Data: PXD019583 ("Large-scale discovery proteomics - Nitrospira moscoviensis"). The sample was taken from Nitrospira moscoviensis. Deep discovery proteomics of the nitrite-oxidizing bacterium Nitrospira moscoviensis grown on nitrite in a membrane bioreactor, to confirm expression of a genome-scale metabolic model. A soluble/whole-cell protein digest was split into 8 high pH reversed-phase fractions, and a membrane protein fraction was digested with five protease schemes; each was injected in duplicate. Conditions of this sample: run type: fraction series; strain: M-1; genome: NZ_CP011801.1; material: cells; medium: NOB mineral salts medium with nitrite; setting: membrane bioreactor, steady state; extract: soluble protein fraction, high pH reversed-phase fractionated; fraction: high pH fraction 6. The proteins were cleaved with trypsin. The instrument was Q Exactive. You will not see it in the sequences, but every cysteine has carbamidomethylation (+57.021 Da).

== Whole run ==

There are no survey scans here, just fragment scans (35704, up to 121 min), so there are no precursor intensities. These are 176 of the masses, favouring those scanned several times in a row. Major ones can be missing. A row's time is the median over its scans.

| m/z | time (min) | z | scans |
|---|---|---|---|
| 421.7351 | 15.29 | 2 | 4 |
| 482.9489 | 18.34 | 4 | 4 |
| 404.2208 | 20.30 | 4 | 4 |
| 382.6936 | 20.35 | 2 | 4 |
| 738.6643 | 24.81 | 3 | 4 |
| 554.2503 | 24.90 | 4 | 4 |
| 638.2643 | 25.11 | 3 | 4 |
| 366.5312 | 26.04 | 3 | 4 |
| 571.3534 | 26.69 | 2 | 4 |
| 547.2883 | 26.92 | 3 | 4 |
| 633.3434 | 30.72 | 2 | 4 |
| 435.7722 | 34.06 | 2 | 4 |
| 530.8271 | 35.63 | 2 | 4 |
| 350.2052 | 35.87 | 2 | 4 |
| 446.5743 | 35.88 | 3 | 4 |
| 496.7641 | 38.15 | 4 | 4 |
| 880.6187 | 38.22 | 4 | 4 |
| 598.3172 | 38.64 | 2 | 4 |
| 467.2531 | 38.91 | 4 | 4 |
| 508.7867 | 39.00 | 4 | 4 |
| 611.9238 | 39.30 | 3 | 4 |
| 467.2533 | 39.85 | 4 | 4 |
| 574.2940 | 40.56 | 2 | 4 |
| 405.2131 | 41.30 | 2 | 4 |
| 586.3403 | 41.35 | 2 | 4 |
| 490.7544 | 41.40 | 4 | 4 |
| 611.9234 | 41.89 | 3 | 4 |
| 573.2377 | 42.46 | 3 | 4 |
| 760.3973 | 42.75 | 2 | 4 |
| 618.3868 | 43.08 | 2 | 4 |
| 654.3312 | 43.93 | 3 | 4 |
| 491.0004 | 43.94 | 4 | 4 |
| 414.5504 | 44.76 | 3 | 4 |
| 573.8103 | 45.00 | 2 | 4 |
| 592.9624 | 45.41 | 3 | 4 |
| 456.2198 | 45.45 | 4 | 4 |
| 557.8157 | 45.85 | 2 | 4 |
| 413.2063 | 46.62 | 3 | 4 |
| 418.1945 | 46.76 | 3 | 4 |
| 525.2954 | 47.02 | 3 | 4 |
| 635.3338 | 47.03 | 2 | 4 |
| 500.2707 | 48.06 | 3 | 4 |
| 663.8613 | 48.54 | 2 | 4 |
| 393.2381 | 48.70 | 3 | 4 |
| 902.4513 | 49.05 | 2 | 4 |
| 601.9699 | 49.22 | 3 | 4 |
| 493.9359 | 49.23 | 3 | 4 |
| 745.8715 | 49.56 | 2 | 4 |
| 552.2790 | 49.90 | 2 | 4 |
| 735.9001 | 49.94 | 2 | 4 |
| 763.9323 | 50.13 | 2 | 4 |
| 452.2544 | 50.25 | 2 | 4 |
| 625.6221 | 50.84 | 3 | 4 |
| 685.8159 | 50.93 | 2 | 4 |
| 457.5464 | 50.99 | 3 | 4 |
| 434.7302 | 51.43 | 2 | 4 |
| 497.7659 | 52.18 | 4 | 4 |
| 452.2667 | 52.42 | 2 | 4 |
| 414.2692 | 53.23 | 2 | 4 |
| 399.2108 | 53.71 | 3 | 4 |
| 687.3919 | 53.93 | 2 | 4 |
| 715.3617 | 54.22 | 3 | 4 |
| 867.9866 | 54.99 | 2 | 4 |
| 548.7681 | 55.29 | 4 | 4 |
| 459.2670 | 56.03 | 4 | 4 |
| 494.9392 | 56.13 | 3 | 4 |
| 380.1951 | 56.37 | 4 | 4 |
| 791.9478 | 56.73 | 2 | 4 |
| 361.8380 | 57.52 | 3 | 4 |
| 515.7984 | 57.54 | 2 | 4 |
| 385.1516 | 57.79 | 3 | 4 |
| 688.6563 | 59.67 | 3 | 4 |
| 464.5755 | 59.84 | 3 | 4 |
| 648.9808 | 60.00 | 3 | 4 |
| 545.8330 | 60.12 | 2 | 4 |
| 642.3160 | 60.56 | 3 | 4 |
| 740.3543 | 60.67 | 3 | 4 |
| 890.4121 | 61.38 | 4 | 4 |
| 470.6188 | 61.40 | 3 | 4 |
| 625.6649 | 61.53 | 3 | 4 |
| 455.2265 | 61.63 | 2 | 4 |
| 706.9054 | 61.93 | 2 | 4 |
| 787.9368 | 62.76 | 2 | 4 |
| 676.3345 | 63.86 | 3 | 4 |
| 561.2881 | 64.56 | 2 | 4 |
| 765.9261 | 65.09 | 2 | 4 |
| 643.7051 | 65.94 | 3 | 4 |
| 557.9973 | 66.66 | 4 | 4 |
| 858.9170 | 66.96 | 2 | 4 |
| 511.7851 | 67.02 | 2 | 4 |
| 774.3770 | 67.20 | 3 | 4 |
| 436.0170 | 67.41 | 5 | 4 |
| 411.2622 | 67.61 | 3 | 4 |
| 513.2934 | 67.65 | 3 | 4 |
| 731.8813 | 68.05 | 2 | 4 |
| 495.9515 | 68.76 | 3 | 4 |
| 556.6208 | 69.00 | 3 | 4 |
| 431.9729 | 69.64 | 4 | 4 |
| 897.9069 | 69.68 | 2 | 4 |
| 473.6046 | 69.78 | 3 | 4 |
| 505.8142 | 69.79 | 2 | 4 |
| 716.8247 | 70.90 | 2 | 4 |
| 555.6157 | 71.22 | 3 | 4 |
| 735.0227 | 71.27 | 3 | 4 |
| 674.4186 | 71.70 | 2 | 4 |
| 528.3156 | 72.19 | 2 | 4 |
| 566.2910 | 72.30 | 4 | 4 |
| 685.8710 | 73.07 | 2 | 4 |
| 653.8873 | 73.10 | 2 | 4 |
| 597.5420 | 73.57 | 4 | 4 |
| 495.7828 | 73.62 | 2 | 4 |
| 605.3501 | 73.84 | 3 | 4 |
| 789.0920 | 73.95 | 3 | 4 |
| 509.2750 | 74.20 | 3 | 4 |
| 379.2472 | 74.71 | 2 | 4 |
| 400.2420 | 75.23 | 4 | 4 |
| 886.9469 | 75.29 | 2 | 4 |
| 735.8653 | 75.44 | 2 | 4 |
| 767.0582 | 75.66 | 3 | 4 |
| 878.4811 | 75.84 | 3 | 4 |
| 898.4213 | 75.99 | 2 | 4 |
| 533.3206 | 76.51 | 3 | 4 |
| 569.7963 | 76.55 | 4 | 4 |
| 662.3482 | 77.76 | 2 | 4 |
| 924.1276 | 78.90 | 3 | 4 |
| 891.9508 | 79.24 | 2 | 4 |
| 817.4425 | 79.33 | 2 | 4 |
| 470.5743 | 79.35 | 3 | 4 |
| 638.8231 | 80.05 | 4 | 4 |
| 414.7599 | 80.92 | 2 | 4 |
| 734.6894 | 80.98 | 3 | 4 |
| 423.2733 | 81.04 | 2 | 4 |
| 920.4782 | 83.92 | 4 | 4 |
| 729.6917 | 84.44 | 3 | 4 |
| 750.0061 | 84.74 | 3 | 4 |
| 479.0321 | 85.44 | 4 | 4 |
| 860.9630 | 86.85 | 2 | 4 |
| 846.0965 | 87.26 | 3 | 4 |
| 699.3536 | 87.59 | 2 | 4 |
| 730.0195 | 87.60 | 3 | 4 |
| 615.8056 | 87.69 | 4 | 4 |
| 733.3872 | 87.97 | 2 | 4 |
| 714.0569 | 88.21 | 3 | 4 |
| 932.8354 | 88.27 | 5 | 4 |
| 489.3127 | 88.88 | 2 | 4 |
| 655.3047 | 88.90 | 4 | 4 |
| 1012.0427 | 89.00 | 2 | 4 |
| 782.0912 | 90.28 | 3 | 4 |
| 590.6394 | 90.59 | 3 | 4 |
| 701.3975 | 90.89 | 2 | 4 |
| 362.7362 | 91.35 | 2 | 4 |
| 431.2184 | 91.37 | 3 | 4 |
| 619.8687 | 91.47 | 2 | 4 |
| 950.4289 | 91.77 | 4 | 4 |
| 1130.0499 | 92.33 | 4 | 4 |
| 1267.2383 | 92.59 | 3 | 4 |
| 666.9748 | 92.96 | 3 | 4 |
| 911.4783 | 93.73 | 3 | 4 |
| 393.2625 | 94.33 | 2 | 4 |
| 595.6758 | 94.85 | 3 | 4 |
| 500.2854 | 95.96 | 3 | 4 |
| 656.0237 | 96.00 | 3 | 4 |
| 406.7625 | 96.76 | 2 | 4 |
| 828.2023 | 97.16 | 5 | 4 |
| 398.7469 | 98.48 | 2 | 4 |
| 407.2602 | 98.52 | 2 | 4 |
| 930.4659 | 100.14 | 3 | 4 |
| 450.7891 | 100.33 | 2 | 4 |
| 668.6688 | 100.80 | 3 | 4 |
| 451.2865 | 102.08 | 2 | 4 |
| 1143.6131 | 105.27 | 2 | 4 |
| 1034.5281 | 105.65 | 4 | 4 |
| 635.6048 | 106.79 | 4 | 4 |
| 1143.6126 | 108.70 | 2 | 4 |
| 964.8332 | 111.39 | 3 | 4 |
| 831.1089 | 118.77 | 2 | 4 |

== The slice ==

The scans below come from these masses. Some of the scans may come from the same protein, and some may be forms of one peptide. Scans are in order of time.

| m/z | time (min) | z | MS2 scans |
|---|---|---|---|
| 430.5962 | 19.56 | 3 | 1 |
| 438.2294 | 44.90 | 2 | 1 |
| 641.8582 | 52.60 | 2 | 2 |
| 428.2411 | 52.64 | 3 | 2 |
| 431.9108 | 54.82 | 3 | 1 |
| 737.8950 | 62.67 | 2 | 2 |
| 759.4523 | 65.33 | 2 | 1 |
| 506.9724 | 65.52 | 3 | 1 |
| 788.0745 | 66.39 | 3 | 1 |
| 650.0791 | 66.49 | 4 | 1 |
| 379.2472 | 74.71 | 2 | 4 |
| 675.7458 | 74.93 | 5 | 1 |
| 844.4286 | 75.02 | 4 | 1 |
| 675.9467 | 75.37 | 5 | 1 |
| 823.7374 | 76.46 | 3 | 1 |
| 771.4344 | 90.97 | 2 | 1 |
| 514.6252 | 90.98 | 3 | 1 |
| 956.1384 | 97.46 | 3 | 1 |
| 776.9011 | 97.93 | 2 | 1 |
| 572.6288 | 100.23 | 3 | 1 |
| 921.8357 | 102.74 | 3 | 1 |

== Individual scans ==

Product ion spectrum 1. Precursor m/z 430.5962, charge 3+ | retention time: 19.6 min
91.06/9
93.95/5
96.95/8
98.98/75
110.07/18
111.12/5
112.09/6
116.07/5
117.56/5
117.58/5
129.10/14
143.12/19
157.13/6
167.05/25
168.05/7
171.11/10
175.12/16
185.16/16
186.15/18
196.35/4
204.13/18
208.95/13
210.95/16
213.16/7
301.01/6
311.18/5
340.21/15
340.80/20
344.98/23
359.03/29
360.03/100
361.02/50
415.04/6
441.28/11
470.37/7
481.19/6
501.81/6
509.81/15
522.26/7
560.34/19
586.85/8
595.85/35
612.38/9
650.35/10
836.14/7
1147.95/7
Sequences that fit:
- VATHIRPIVQR [0.99]
Protein: Putative Response regulator, CheY like (Modular protein) (NITMOv2_2469, A0A0K2GE55)
Annotated peaks: 175.12 (y1), 612.38 (y5), 441.28 (y7²⁺), 509.81 (y8²⁺), 340.21 (y8³⁺), 560.34 (y9²⁺), 595.85 (y10²⁺), 171.11 (b2), 586.85 (y10-H2O²⁺), 143.12 (a2), 110.07 (imm H), 112.09 (imm R-NH3)

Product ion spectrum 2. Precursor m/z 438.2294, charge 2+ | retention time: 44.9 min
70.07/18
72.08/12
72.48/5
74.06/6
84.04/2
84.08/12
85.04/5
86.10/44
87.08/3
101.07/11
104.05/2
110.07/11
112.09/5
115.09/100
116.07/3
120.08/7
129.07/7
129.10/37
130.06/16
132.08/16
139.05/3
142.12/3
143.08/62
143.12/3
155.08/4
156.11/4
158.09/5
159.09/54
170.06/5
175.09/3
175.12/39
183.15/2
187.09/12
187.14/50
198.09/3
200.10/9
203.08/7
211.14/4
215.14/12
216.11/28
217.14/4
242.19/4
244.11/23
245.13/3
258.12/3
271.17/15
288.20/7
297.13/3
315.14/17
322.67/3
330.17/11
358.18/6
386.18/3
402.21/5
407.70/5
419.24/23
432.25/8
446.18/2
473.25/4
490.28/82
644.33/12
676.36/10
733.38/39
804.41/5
Sequences that fit:
- AAGWAMIR [0.99]
Protein: Putative nitrate ABC transporter, nitrate binding protein NrtA (NITMOv2_1271, A0A0K2GA00)
Annotated peaks: 175.12 (y1), 288.20 (y2), 419.24 (y3), 490.28 (y4), 676.36 (y5), 733.38 (y6), 804.41 (y7), 143.08 (b2), 200.10 (b3), 386.18 (b4), 158.09 (y1-NH3), 271.17 (y2-NH3), 402.21 (y3-NH3), 473.25 (y4-NH3), 330.17 (y5-NH3²⁺), 115.09 (a2), 358.18 (a4), 101.07 (internal AG-CO), 129.07 (internal AG), 175.09 (internal AM-CO), 203.08 (internal AM), 216.11 (internal GW-CO), 217.14 (internal MI-CO), 244.11 (internal GW), 245.13 (internal MI), 258.12 (internal WA), 315.14 (internal AGW), 446.18 (internal GWAM), 86.10 (imm L/I), 104.05 (imm M), 112.09 (imm R-NH3), 159.09 (imm W)

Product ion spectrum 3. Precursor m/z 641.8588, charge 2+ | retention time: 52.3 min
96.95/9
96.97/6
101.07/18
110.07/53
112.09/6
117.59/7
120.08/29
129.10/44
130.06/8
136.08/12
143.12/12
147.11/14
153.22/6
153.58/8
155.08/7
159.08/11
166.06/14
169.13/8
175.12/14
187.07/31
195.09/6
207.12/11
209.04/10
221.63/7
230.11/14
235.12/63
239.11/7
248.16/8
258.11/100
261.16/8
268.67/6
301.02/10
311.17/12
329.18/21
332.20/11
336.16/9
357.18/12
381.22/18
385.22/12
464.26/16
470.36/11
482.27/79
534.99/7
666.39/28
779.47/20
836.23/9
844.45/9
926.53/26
Sequences that fit:
- ADAVFLALPHTK [0.99]
Protein: N-acetyl-gamma-glutamyl-phosphate reductase (argC, A0A0K2GB54)
Annotated peaks: 147.11 (y1), 248.16 (y2), 385.22 (y3), 482.27 (y4), 666.39 (y6), 779.47 (y7), 187.07 (b2), 258.11 (b3), 357.18 (b4), 129.10 (y1-H2O), 464.26 (y4-H2O), 159.08 (a2), 230.11 (a3), 329.18 (a4), 207.12 (internal PH-CO), 235.12 (internal PH), 239.11 (internal HT), 261.16 (internal FL), 332.20 (internal FLA), 336.16 (internal PHT), 110.07 (imm H), 120.08 (imm F)

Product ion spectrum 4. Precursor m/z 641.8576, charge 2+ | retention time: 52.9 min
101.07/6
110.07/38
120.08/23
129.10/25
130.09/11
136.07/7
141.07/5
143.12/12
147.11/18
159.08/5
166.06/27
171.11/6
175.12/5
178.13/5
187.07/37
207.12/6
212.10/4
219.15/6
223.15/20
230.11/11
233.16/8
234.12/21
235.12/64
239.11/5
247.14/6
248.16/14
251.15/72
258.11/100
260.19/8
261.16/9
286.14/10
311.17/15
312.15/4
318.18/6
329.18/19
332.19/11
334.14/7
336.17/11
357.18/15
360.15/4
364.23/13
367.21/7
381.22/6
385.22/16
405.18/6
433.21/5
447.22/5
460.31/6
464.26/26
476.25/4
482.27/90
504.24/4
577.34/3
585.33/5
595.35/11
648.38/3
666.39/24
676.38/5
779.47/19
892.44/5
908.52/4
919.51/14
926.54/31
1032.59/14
Same precursor as scan 3. Recurring here: scan 3's b3, b4, y1, y2, y3, y4, y6 and y7.
Sequences that fit:
- ADAVFLALPHTK [0.99]
Protein: N-acetyl-gamma-glutamyl-phosphate reductase (argC, A0A0K2GB54)
Annotated peaks: 147.11 (y1), 248.16 (y2), 385.22 (y3), 482.27 (y4), 595.35 (y5), 666.39 (y6), 779.47 (y7), 926.54 (y8), 187.07 (b2), 258.11 (b3), 357.18 (b4), 504.24 (b5), 129.10 (y1-H2O), 130.09 (y1-NH3), 367.21 (y3-H2O), 464.26 (y4-H2O), 577.34 (y5-H2O), 648.38 (y6-H2O), 159.08 (a2), 230.11 (a3), 329.18 (a4), 476.25 (a5), 143.12 (internal AV-CO), 171.11 (internal AV), 207.12 (internal PH-CO), 219.15 (internal VF-CO), 233.16 (internal FL-CO), 235.12 (internal PH), 239.11 (internal HT), 247.14 (internal VF), 261.16 (internal FL), 286.14 (internal DAV), 318.18 (internal AVF), 332.19 (internal FLA), 336.17 (internal PHT), 433.21 (internal DAVF), 110.07 (imm H), 120.08 (imm F)

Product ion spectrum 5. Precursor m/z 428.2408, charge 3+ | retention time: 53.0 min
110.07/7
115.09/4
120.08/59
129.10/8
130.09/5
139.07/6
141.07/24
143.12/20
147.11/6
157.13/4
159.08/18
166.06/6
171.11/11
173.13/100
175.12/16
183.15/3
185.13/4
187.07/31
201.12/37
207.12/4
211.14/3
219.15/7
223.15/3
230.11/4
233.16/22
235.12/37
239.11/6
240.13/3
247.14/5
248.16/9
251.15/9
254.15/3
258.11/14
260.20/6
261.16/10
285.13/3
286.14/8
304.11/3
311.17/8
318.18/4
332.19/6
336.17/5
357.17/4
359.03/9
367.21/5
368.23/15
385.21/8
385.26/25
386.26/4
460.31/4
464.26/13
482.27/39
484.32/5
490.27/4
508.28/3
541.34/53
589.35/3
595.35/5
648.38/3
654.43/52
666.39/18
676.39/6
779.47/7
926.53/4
Same neutral mass as scan 4, at another charge and at about the same time. Recurring here: scan 4's b4, y1, y2, y3, y4, y5, y6 and y7.
Sequences that fit:
- ADAVFLALPHTK [0.99]
Protein: N-acetyl-gamma-glutamyl-phosphate reductase (argC, A0A0K2GB54)
Annotated peaks: 147.11 (y1), 248.16 (y2), 385.21 (y3), 482.27 (y4), 595.35 (y5), 666.39 (y6), 779.47 (y7), 187.07 (b2), 258.11 (b3), 357.17 (b4), 129.10 (y1-H2O), 130.09 (y1-NH3), 367.21 (y3-H2O), 464.26 (y4-H2O), 648.38 (y6-H2O), 159.08 (a2), 230.11 (a3), 286.14 (internal DAV), 318.18 (internal AVF), 332.19 (internal FLA), 336.17 (internal PHT), 110.07 (imm H), 120.08 (imm F)

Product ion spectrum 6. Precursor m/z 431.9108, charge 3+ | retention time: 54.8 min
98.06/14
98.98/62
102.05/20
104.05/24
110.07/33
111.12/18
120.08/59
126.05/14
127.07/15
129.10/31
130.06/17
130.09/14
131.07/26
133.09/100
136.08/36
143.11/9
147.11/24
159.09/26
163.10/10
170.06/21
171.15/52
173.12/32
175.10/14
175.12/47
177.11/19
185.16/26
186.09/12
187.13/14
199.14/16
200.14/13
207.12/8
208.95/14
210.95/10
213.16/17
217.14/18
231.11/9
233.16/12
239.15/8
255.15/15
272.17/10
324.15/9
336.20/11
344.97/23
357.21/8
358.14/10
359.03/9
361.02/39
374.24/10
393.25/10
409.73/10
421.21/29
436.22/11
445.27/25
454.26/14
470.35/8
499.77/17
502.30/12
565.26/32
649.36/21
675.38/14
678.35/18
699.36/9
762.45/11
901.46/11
Sequences that fit:
- VVPPPEMVANLK [0.99]
Protein: Putative nitrate ABC transporter, nitrate binding protein NrtA (NITMOv2_1271, A0A0K2GA00)
Annotated peaks: 147.11 (y1), 374.24 (y3), 445.27 (y4), 675.38 (y6), 901.46 (y8), 499.77 (y9²⁺), 199.14 (b2), 393.25 (b4), 129.10 (y1-H2O), 130.09 (y1-NH3), 357.21 (y3-NH3), 171.15 (a2), 102.05 (imm E), 104.05 (imm M)

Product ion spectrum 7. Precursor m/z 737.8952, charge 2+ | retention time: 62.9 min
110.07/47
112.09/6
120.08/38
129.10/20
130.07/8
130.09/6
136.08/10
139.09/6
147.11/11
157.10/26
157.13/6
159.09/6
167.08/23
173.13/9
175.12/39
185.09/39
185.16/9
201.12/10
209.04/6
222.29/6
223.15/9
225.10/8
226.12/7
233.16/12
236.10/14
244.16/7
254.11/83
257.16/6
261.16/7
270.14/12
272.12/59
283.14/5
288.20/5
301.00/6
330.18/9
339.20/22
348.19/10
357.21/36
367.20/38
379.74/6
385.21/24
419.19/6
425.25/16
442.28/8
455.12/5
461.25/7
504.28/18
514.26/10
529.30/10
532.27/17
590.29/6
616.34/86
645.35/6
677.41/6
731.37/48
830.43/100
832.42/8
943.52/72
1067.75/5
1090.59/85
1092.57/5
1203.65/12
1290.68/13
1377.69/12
Sequences that fit:
- PSSIFIVDSSPAVR [0.99]
Protein: Putative Response regulator, CheY like (Modular protein) (NITMOv2_2469, A0A0K2GE55)
Annotated peaks: 175.12 (y1), 442.28 (y4), 529.30 (y5), 616.34 (y6), 731.37 (y7), 830.43 (y8), 943.52 (y9), 1090.59 (y10), 1203.65 (y11), 185.09 (b2), 272.12 (b3), 385.21 (b4), 532.27 (b5), 645.35 (b6), 257.16 (y2-NH3), 425.25 (y4-NH3), 167.08 (b2-H2O), 254.11 (b3-H2O), 367.20 (b4-H2O), 514.26 (b5-H2O), 157.10 (a2), 357.21 (a4), 504.28 (a5), 173.13 (internal SI-CO), 201.12 (internal SI), 233.16 (internal IF-CO), 261.16 (internal IF), 330.18 (internal SIF-H2O), 348.19 (internal SIF), 112.09 (imm R-NH3), 120.08 (imm F)

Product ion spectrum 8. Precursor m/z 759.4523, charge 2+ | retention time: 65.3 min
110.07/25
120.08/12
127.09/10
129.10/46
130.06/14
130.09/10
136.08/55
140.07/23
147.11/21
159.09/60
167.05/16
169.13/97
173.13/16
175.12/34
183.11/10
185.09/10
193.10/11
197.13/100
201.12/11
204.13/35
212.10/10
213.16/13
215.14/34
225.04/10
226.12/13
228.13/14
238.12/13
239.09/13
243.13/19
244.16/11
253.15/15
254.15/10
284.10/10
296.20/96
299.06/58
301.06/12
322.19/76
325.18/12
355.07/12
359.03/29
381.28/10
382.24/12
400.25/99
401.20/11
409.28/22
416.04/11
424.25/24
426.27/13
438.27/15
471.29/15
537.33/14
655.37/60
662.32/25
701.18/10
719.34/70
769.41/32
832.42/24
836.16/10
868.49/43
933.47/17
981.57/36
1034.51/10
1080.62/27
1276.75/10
Sequences that fit:
- AGLPVVIVNPSAPVGK [0.99]
Protein: Putative dihydroflavonol-4-reductase (dfrA, A0A0K2G7R6)
Annotated peaks: 147.11 (y1), 204.13 (y2), 400.25 (y4), 471.29 (y5), 655.37 (y7), 769.41 (y8), 868.49 (y9), 981.57 (y10), 1276.75 (y13), 438.27 (b5), 537.33 (b6), 129.10 (y1-H2O), 130.09 (y1-NH3), 382.24 (y4-H2O), 254.15 (internal PVG), 296.20 (internal PVV), 325.18 (internal APVG), 409.28 (internal LPVV), 424.25 (internal IVNP), 426.27 (internal VIVN)

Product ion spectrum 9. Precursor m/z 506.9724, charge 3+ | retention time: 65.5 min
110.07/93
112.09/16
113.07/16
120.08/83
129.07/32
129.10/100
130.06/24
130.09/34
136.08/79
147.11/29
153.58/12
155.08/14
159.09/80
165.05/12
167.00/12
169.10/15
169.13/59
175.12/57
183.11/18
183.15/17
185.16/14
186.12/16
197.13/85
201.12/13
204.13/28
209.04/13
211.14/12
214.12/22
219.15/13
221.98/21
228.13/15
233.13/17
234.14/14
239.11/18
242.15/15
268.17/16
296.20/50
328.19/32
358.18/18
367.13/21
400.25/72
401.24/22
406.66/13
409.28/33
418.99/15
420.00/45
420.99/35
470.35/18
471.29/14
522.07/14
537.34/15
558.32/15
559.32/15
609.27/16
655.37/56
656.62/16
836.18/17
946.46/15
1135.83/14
Sequences that fit:
- AGLPVVIVNPSAPVGK at M+1 [0.99]
Protein: Putative dihydroflavonol-4-reductase (dfrA, A0A0K2G7R6)
Annotated peaks: 147.11 (y1), 204.13 (y2), 400.25 (y4), 471.29 (y5), 558.32 (y6), 655.37 (y7), 328.19 (y7²⁺), 129.07 (b2), 242.15 (b3), 537.34 (b6), 129.10 (y1-H2O), 130.09 (y1-NH3), 186.12 (y2-H2O), 559.32 (y6 M+1)

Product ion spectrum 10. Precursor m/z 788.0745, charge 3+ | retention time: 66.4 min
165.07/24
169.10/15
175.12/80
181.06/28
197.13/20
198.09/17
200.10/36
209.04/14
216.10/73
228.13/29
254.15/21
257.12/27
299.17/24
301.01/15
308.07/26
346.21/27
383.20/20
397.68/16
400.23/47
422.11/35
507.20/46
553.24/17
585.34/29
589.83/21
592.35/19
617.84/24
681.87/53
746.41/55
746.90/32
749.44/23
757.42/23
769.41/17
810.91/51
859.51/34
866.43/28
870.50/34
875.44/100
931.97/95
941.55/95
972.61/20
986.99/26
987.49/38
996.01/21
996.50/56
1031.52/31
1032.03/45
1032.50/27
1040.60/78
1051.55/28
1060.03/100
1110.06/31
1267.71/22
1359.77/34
Sequences that fit:
- AAVGAQLEEEGAGPAGWPLRPQR at M+2 [0.90]
Protein: Thiamine pyrophosphate enzyme, central domain family (NITMOv2_4047, A0A0K2GHN4)
Annotated peaks: 175.12 (y1), 400.23 (y3), 617.84 (y11²⁺), 681.87 (y13²⁺), 810.91 (y15²⁺), 875.44 (y16²⁺), 931.97 (y17²⁺), 996.01 (y18²⁺), 1031.52 (y19²⁺), 1060.03 (y20²⁺), 299.17 (b4), 383.20 (y3-NH3), 749.44 (y6-NH3), 866.43 (y16-H2O²⁺), 986.99 (y18-H2O²⁺), 987.49 (y18-NH3²⁺), 228.13 (internal AVG), 257.12 (internal GAQ), 996.50 (y18²⁺ M+1), 1032.03 (y19²⁺ M+1)

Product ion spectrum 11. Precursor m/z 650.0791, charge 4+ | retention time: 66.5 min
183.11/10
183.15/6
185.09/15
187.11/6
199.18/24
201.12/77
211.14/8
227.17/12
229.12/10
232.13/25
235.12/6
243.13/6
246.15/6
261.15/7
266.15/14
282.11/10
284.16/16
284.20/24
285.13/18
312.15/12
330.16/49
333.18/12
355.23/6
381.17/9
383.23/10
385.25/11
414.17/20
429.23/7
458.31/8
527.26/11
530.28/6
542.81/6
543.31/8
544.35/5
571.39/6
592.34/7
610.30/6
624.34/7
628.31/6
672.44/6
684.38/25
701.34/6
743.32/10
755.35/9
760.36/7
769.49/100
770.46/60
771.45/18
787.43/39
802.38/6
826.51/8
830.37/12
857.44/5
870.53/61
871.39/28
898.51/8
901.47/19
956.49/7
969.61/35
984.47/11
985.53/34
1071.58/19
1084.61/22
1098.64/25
Sequences that fit:
- FHELTDQLMDPSVVSQPEQLRK [0.99]
Protein: Peptide chain release factor 1 (prfA, A0A0K2G8F6)
Annotated peaks: 544.35 (y4), 770.46 (y6), 898.51 (y7), 985.53 (y8), 1084.61 (y9), 542.81 (y9²⁺), 592.34 (y10²⁺), 684.38 (y12²⁺), 285.13 (b2), 414.17 (b3), 527.26 (b4), 628.31 (b5), 743.32 (b6), 871.39 (b7), 984.47 (b8), 610.30 (b5-H2O), 266.15 (internal PSV-H2O), 284.16 (internal PSV), 312.15 (internal LTD-H2O), 330.16 (internal LTD), 383.23 (internal PSVV), 624.34 (internal PEQLR)
Probably co-isolated: ILGLNPTTLEAR (2+), giving 227.17 (b2), 246.15 (y2), 284.20 (b3), 787.43 (y7), 901.47 (y8), 1071.58 (y10)

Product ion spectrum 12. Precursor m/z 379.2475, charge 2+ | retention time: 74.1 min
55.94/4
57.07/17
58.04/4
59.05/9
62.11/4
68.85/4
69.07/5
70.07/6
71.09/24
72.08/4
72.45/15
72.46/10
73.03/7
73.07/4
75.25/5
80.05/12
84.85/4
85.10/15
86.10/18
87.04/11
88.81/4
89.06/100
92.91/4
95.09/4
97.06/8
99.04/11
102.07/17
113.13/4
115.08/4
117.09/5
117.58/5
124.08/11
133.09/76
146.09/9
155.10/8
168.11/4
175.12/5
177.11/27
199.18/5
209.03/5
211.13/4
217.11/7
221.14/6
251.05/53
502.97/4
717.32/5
Sequences that fit: unidentified

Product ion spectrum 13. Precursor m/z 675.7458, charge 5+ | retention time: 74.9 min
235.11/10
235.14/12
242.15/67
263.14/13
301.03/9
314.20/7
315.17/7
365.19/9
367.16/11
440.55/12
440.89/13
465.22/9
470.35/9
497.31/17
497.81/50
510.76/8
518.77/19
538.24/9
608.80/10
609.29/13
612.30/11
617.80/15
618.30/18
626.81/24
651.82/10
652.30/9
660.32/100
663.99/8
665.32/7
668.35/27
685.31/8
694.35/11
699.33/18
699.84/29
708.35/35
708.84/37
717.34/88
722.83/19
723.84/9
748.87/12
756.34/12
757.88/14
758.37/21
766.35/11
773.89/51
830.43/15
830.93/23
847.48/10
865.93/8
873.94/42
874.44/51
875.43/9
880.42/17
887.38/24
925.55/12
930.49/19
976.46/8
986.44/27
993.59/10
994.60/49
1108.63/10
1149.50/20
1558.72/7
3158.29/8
Sequences that fit:
- EVHKLDNLSDTYVISLINPADRPDENHLR at M+1 [0.90]
Protein: Putative Response regulator, CheY like (Modular protein) (NITMOv2_2469, A0A0K2GE55)
Annotated peaks: 668.35 (y5), 880.42 (y7), 660.32 (y11²⁺), 440.55 (y11³⁺), 717.34 (y12²⁺), 773.89 (y13²⁺), 830.43 (y14²⁺), 873.94 (y15²⁺), 930.49 (y16²⁺), 518.77 (b9²⁺), 626.81 (b11²⁺), 708.35 (b12²⁺), 757.88 (b13²⁺), 766.35 (y6-NH3), 651.82 (y11-NH3²⁺), 617.80 (b11-H2O²⁺), 699.33 (b12-H2O²⁺), 748.87 (b13-H2O²⁺), 235.14 (internal YV-CO), 263.14 (internal YV), 315.17 (internal NLS), 652.30 (internal PADRPD), 440.89 (y11³⁺ M+1), 618.30 (b11-H2O²⁺ M+1), 699.84 (b12-H2O²⁺ M+1), 758.37 (b13²⁺ M+1), 830.93 (y14²⁺ M+1), 874.44 (y15²⁺ M+1)

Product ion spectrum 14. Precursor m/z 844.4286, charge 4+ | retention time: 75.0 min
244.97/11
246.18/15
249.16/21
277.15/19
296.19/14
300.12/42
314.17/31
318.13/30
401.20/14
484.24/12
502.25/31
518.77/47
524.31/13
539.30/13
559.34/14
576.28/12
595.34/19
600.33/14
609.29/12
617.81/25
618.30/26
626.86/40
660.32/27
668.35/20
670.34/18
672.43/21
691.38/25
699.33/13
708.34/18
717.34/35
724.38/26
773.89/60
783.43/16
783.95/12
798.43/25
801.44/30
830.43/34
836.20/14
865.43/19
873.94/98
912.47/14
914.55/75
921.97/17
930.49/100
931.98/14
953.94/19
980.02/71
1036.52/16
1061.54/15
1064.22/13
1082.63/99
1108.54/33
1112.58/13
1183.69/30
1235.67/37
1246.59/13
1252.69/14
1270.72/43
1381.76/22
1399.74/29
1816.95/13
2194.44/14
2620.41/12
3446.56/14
Sequences that fit:
- EVHKLDNLSDTYVISLINPADRPDENHLR at M+1 [0.85]
- none of these [0.15]
Protein: Putative Response regulator, CheY like (Modular protein) (NITMOv2_2469, A0A0K2GE55)
Annotated peaks: 539.30 (y4), 668.35 (y5), 1036.52 (y8), 660.32 (y11²⁺), 717.34 (y12²⁺), 773.89 (y13²⁺), 830.43 (y14²⁺), 873.94 (y15²⁺), 930.49 (y16²⁺), 980.02 (y17²⁺), 1061.54 (y18²⁺), 518.77 (b9²⁺), 576.28 (b10²⁺), 708.34 (b12²⁺), 865.43 (y15-NH3²⁺), 921.97 (y16-NH3²⁺), 617.81 (b11-H2O²⁺), 618.30 (b11-NH3²⁺), 699.33 (b12-H2O²⁺)

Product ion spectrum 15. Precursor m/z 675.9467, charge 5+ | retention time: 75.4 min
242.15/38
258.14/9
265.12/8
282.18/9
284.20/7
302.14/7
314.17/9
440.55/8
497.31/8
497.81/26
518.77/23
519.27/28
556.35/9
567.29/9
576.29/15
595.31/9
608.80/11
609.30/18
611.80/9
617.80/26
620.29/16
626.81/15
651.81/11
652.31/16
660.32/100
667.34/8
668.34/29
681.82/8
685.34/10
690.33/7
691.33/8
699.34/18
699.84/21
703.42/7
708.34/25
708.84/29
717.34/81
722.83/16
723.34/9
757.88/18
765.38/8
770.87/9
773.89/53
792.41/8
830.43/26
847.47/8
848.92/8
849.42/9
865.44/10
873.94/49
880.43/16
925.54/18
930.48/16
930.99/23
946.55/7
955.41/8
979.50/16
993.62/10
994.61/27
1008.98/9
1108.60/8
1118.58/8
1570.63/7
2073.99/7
Sequences that fit:
- EVHKLDNLSDTYVISLINPADRPDENHLR at M+2 [0.90]
Protein: Putative Response regulator, CheY like (Modular protein) (NITMOv2_2469, A0A0K2GE55)
Annotated peaks: 668.34 (y5), 880.43 (y7), 611.80 (y10²⁺), 660.32 (y11²⁺), 440.55 (y11³⁺), 717.34 (y12²⁺), 773.89 (y13²⁺), 830.43 (y14²⁺), 873.94 (y15²⁺), 930.48 (y16²⁺), 518.77 (b9²⁺), 576.29 (b10²⁺), 626.81 (b11²⁺), 708.34 (b12²⁺), 757.88 (b13²⁺), 651.81 (y11-NH3²⁺), 708.84 (y12-NH3²⁺), 617.80 (b11-H2O²⁺), 699.34 (b12-H2O²⁺), 848.92 (b15-H2O²⁺), 849.42 (b15-NH3²⁺), 265.12 (internal TY), 519.27 (b9²⁺ M+1), 652.31 (y11-NH3²⁺ M+1), 699.84 (b12-H2O²⁺ M+1), 930.99 (y16²⁺ M+1)

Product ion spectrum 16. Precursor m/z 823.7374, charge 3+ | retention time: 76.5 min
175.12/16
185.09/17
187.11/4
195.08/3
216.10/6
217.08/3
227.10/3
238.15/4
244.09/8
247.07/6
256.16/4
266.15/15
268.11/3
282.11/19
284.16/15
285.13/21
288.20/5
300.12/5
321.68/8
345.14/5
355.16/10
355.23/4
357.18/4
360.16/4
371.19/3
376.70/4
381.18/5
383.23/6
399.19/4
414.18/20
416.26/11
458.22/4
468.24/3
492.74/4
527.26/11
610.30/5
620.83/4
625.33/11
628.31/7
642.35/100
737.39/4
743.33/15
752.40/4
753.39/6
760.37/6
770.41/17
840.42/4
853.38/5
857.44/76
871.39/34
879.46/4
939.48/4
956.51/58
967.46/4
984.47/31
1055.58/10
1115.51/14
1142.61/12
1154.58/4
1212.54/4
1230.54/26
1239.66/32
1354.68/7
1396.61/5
Against scan 11, this peptide measures about 128.10 Da lighter. Recurring here: that scan's b2, b3, b4, b5, b6, b7 and b8. Moved by the same mass: scan 11's y4 to 416.26 (y3 here), y6 to 642.35 (y5 here), y7 to 770.41 (y6 here), y8 to 857.44 (y7 here), y9 to 956.51 (y8 here).
Sequences that fit:
- FHELTDQLMDPSVVSQPEQLR [0.99]
Protein: Peptide chain release factor 1 (prfA, A0A0K2G8F6)
Annotated peaks: 175.12 (y1), 288.20 (y2), 416.26 (y3), 642.35 (y5), 321.68 (y5²⁺), 770.41 (y6), 857.44 (y7), 956.51 (y8), 1055.58 (y9), 1142.61 (y10), 1239.66 (y11), 1354.68 (y12), 285.13 (b2), 414.18 (b3), 527.26 (b4), 628.31 (b5), 743.33 (b6), 871.39 (b7), 984.47 (b8), 492.74 (b8²⁺), 1115.51 (b9), 1230.54 (b10), 625.33 (y5-NH3), 752.40 (y6-H2O), 753.39 (y6-NH3), 376.70 (y6-H2O²⁺), 840.42 (y7-NH3), 939.48 (y8-NH3), 610.30 (b5-H2O), 853.38 (b7-H2O), 1212.54 (b10-H2O), 1396.61 (b12-H2O), 185.09 (internal PS), 187.11 (internal SV), 216.10 (internal SQ), 217.08 (internal TD), 227.10 (internal PE), 244.09 (internal DQ), 247.07 (internal MD), 266.15 (internal PSV-H2O), 282.11 (internal DPS-H2O), 284.16 (internal PSV), 300.12 (internal DPS), 345.14 (internal TDQ), 355.16 (internal QPE), 357.18 (internal DQL), 360.16 (internal LMD), 371.19 (internal EQL), 383.23 (internal PSVV), 399.19 (internal DPSV), 458.22 (internal LTDQ), 468.24 (internal PEQL)

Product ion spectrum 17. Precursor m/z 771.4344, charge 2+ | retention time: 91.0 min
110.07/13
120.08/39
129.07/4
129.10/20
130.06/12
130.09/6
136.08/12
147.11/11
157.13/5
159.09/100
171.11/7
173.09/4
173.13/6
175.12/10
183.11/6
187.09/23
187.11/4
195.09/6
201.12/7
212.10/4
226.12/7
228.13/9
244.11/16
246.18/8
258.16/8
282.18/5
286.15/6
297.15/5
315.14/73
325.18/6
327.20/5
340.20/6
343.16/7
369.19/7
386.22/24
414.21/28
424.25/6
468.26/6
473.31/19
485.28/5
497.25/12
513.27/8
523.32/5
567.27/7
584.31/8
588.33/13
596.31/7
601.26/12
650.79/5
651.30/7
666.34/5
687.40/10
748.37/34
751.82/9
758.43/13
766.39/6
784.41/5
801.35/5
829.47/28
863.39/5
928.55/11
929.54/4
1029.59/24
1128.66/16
Sequences that fit:
- AGWVVTVAAVDNLVK [0.99]
Protein: N-acetyl-gamma-glutamyl-phosphate reductase (argC, A0A0K2GB54)
Annotated peaks: 147.11 (y1), 246.18 (y2), 473.31 (y4), 588.33 (y5), 687.40 (y6), 758.43 (y7), 829.47 (y8), 928.55 (y9), 1029.59 (y10), 1128.66 (y11), 129.07 (b2), 315.14 (b3), 414.21 (b4), 513.27 (b5), 129.10 (y1-H2O), 130.09 (y1-NH3), 596.31 (b6-H2O), 386.22 (a4), 171.11 (internal VA), 173.13 (internal VT-CO), 183.11 (internal VT-H2O), 201.12 (internal VT), 228.13 (internal NL), 244.11 (internal GW), 258.16 (internal WV-CO), 286.15 (internal WV), 327.20 (internal NLV), 159.09 (imm W)

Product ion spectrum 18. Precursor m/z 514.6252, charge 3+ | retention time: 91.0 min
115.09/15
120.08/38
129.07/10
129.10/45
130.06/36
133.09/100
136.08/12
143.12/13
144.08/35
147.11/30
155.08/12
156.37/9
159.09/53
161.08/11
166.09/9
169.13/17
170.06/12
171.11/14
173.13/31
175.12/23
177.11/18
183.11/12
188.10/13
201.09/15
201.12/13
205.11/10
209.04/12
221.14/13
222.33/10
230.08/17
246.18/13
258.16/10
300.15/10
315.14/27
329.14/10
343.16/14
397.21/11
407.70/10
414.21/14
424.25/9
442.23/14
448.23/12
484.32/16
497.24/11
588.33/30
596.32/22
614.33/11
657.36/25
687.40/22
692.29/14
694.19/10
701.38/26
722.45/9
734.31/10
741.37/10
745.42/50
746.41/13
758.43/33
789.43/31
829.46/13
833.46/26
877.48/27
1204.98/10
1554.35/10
The same neutral mass as scan 17, at another charge and at about the same time. Shared peaks include that scan's b2, b3, b4, y1, y2, y5, y6 and y7.
Sequences that fit:
- AGWVVTVAAVDNLVK [0.99]
Protein: N-acetyl-gamma-glutamyl-phosphate reductase (argC, A0A0K2GB54)
Annotated peaks: 147.11 (y1), 246.18 (y2), 588.33 (y5), 687.40 (y6), 758.43 (y7), 129.07 (b2), 315.14 (b3), 414.21 (b4), 129.10 (y1-H2O), 596.32 (b6-H2O), 329.14 (internal VDN), 343.16 (internal DNL), 442.23 (internal VDNL), 159.09 (imm W)

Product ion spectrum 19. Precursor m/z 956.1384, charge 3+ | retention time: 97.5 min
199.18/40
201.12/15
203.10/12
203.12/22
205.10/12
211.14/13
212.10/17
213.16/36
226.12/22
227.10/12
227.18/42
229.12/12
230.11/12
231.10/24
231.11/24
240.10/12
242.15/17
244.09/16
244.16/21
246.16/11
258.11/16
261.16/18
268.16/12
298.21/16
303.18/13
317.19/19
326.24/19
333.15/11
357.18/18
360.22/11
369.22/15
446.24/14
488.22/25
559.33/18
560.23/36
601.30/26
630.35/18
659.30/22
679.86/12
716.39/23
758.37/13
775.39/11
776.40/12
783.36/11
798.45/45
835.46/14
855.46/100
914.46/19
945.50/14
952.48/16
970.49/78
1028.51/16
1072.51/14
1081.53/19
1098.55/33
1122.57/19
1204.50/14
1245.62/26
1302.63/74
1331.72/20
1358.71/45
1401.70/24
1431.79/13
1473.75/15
Sequences that fit:
- MVEQISTP(+15.99)EGFEVVGFQDGPAALEAAR at M+2 [0.90]
Protein: Putative Response regulator, CheY like (Modular protein) (NITMOv2_2469, A0A0K2GE55)
Annotated peaks: 246.16 (y2), 317.19 (y3), 446.24 (y4), 630.35 (y6), 798.45 (y8), 855.46 (y9), 970.49 (y10), 1098.55 (y11), 1245.62 (y12), 1302.63 (y13), 1401.70 (y14), 231.11 (b2), 488.22 (b4), 601.30 (b5), 952.48 (y10-H2O), 1081.53 (y11-NH3), 203.12 (a2), 201.12 (internal IS), 205.10 (internal GF), 226.12 (internal GPA), 229.12 (internal VE), 230.11 (internal EQ-CO), 240.10 (internal EQ-H2O), 242.15 (internal QI), 244.09 (internal QD), 258.11 (internal EQ), 333.15 (internal GFQ), 357.18 (internal VEQ)

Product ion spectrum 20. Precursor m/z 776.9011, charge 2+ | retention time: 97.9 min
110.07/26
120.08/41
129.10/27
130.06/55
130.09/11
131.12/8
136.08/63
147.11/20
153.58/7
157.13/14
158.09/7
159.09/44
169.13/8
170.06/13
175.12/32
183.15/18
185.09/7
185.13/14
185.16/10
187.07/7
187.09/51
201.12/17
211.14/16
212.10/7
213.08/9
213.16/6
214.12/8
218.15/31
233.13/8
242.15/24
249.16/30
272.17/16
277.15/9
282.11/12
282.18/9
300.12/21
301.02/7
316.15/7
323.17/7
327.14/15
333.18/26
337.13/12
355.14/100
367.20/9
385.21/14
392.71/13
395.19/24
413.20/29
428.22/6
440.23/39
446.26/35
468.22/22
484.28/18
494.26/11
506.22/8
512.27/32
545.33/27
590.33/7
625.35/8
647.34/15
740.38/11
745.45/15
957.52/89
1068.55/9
Sequences that fit:
- (-17.03)-QGWLQPDSIVIDAK [0.99]
Protein: N-acetyl-gamma-glutamyl-phosphate reductase (argC, A0A0K2GB54)
Annotated peaks: 147.11 (y1), 218.15 (y2), 333.18 (y3), 446.26 (y4), 545.33 (y5), 745.45 (y7), 957.52 (y9), 355.14 (b3), 468.22 (b4), 129.10 (y1-H2O), 130.09 (y1-NH3), 201.12 (y2-NH3), 316.15 (y3-NH3), 1068.55 (y10-NH3), 337.13 (b3-H2O), 327.14 (a3), 440.23 (a4), 282.11 (internal PDS-H2O), 300.12 (internal PDS), 413.20 (internal PDSI), 428.22 (internal WLQ), 512.27 (internal PDSIV), 625.35 (internal PDSIVI), 159.09 (imm W)

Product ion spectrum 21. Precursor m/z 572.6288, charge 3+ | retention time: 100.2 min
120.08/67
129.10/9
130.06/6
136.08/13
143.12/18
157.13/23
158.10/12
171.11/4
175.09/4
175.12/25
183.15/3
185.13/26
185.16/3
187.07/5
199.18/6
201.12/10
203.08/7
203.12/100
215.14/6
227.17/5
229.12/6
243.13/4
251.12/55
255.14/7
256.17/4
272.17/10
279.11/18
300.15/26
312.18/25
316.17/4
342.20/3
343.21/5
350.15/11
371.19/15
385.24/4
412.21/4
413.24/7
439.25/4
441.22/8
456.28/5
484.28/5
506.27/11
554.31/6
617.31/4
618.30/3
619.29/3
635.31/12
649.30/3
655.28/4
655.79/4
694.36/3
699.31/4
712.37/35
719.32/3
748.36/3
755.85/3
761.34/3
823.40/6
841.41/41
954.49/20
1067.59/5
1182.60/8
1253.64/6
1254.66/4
Sequences that fit:
- FMALADLLEGTLEHR [0.99]
Protein: Polymerase nucleotidyl transferase domain-containing protein (NITMOv2_3208, A0A0K2GG52)
Annotated peaks: 175.12 (y1), 312.18 (y2), 441.22 (y3), 554.31 (y4), 712.37 (y6), 841.41 (y7), 954.49 (y8), 1067.59 (y9), 1182.60 (y10), 1253.64 (y11), 279.11 (b2), 350.15 (b3), 649.30 (b6), 694.36 (y6-H2O), 823.40 (y7-H2O), 412.21 (y7-H2O²⁺), 251.12 (a2), 157.13 (internal AL-CO), 175.09 (internal MA-CO), 185.13 (internal AL), 187.07 (internal AD), 199.18 (internal LL-CO), 201.12 (internal DL-CO), 203.08 (internal MA), 215.14 (internal TL), 227.17 (internal LL), 229.12 (internal DL), 243.13 (internal LE), 256.17 (internal ALA), 300.15 (internal LAD), 316.17 (internal MAL), 342.20 (internal DLL), 371.19 (internal ALAD), 413.24 (internal LADL), 120.08 (imm F)

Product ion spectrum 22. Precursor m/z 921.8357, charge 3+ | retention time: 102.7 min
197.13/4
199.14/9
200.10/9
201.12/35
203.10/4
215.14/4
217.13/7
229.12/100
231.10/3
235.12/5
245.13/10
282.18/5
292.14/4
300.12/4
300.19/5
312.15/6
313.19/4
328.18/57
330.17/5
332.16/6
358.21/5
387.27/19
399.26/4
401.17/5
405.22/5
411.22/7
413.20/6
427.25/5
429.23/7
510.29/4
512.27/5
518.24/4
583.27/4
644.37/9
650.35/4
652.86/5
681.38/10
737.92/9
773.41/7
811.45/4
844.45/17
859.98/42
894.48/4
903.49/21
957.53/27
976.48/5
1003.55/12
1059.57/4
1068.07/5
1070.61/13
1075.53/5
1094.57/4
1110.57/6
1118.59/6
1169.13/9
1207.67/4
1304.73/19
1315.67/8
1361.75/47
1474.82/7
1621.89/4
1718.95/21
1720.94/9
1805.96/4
Sequences that fit:
- VEVVTTESLSPFIGPHILAEAADVLR [0.99]
Protein: Polymerase nucleotidyl transferase domain-containing protein (NITMOv2_3208, A0A0K2GG52)
Annotated peaks: 387.27 (y3), 644.37 (y6), 773.41 (y7), 844.45 (y8), 957.53 (y9), 1070.61 (y10), 1207.67 (y11), 1304.73 (y12), 652.86 (y12²⁺), 1361.75 (y13), 1474.82 (y14), 737.92 (y14²⁺), 1621.89 (y15), 811.45 (y15²⁺), 1718.95 (y16), 859.98 (y16²⁺), 903.49 (y17²⁺), 1003.55 (y19²⁺), 1068.07 (y20²⁺), 1118.59 (y21²⁺), 1169.13 (y22²⁺), 229.12 (b2), 328.18 (b3), 427.25 (b4), 894.48 (y17-H2O²⁺), 1059.57 (y20-NH3²⁺), 510.29 (b5-H2O), 201.12 (a2), 300.19 (a3), 399.26 (a4), 199.14 (internal VV), 203.10 (internal TT), 217.13 (internal PF-CO), 231.10 (internal TE), 235.12 (internal PH), 245.13 (internal PF), 292.14 (internal GPH), 312.15 (internal ESL-H2O), 330.17 (internal ESL), 332.16 (internal SPF), 358.21 (internal PFI), 405.22 (internal IGPH), 429.23 (internal EVVT)

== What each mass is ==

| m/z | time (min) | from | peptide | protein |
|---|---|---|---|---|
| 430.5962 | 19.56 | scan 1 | VATHIRPIVQR | Putative Response regulator, CheY like (Modular protein) (A0A0K2GE55) |
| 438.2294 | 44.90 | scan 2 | AAGWAMIR | Putative nitrate ABC transporter, nitrate binding protein NrtA (A0A0K2GA00) |
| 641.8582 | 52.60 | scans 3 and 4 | ADAVFLALPHTK | argC |
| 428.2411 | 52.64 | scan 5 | ADAVFLALPHTK | argC |
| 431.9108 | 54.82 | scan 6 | VVPPPEMVANLK | Putative nitrate ABC transporter, nitrate binding protein NrtA (A0A0K2GA00) |
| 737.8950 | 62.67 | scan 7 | PSSIFIVDSSPAVR | Putative Response regulator, CheY like (Modular protein) (A0A0K2GE55) |
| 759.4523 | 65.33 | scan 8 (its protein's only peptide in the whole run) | AGLPVVIVNPSAPVGK | dfrA (rests on one peptide) |
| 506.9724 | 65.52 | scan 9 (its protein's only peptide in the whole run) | AGLPVVIVNPSAPVGK at M+1 | dfrA (rests on one peptide) |
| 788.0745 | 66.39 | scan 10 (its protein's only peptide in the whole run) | AAVGAQLEEEGAGPAGWPLRPQR at M+2 | Thiamine pyrophosphate enzyme, central domain family (A0A0K2GHN4) (rests on one peptide) |
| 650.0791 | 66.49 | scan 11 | FHELTDQLMDPSVVSQPEQLRK | prfA |
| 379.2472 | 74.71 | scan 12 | not assigned | - |
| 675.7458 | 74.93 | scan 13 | EVHKLDNLSDTYVISLINPADRPDENHLR at M+1 | Putative Response regulator, CheY like (Modular protein) (A0A0K2GE55) |
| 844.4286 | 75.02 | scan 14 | EVHKLDNLSDTYVISLINPADRPDENHLR at M+1 | Putative Response regulator, CheY like (Modular protein) (A0A0K2GE55) |
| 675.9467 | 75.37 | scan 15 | EVHKLDNLSDTYVISLINPADRPDENHLR at M+2 | Putative Response regulator, CheY like (Modular protein) (A0A0K2GE55) |
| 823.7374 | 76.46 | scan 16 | FHELTDQLMDPSVVSQPEQLR | prfA |
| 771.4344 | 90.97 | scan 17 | AGWVVTVAAVDNLVK | argC |
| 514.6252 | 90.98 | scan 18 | AGWVVTVAAVDNLVK | argC |
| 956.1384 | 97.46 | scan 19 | MVEQISTP(+15.99)EGFEVVGFQDGPAALEAAR at M+2 | Putative Response regulator, CheY like (Modular protein) (A0A0K2GE55) |
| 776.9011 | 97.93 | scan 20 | (-17.03)-QGWLQPDSIVIDAK | argC |
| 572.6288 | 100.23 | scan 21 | FMALADLLEGTLEHR | Polymerase nucleotidyl transferase domain-containing protein (A0A0K2GG52) |
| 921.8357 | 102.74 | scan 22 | VEVVTTESLSPFIGPHILAEAADVLR | Polymerase nucleotidyl transferase domain-containing protein (A0A0K2GG52) |

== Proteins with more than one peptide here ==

- Scans 1, 7, 13, 14, 15 and 19: 4 peptides of Putative Response regulator, CheY like (Modular protein) (NITMOv2_2469, A0A0K2GE55). These scans cover residues 2-15, 17-43, 67-95 and 221-231 of its 382 residues.
- Scans 2 and 6: 2 peptides of Putative nitrate ABC transporter, nitrate binding protein NrtA (NITMOv2_1271, A0A0K2GA00). These scans cover residues 139-146 and 243-254 of its 458 residues.
- Scans 3, 4, 5, 17, 18 and 20: 3 peptides of N-acetyl-gamma-glutamyl-phosphate reductase (argC, A0A0K2GB54). These scans cover residues 71-82, 167-180 and 306-320 of its 349 residues.
- Scans 11 and 16: 2 peptides of Peptide chain release factor 1 (prfA, A0A0K2G8F6). These scans cover residues 16-37 of its 359 residues.
- Scans 21 and 22: 2 peptides of Polymerase nucleotidyl transferase domain-containing protein (NITMOv2_3208, A0A0K2GG52). These scans cover residues 63-103 of its 105 residues.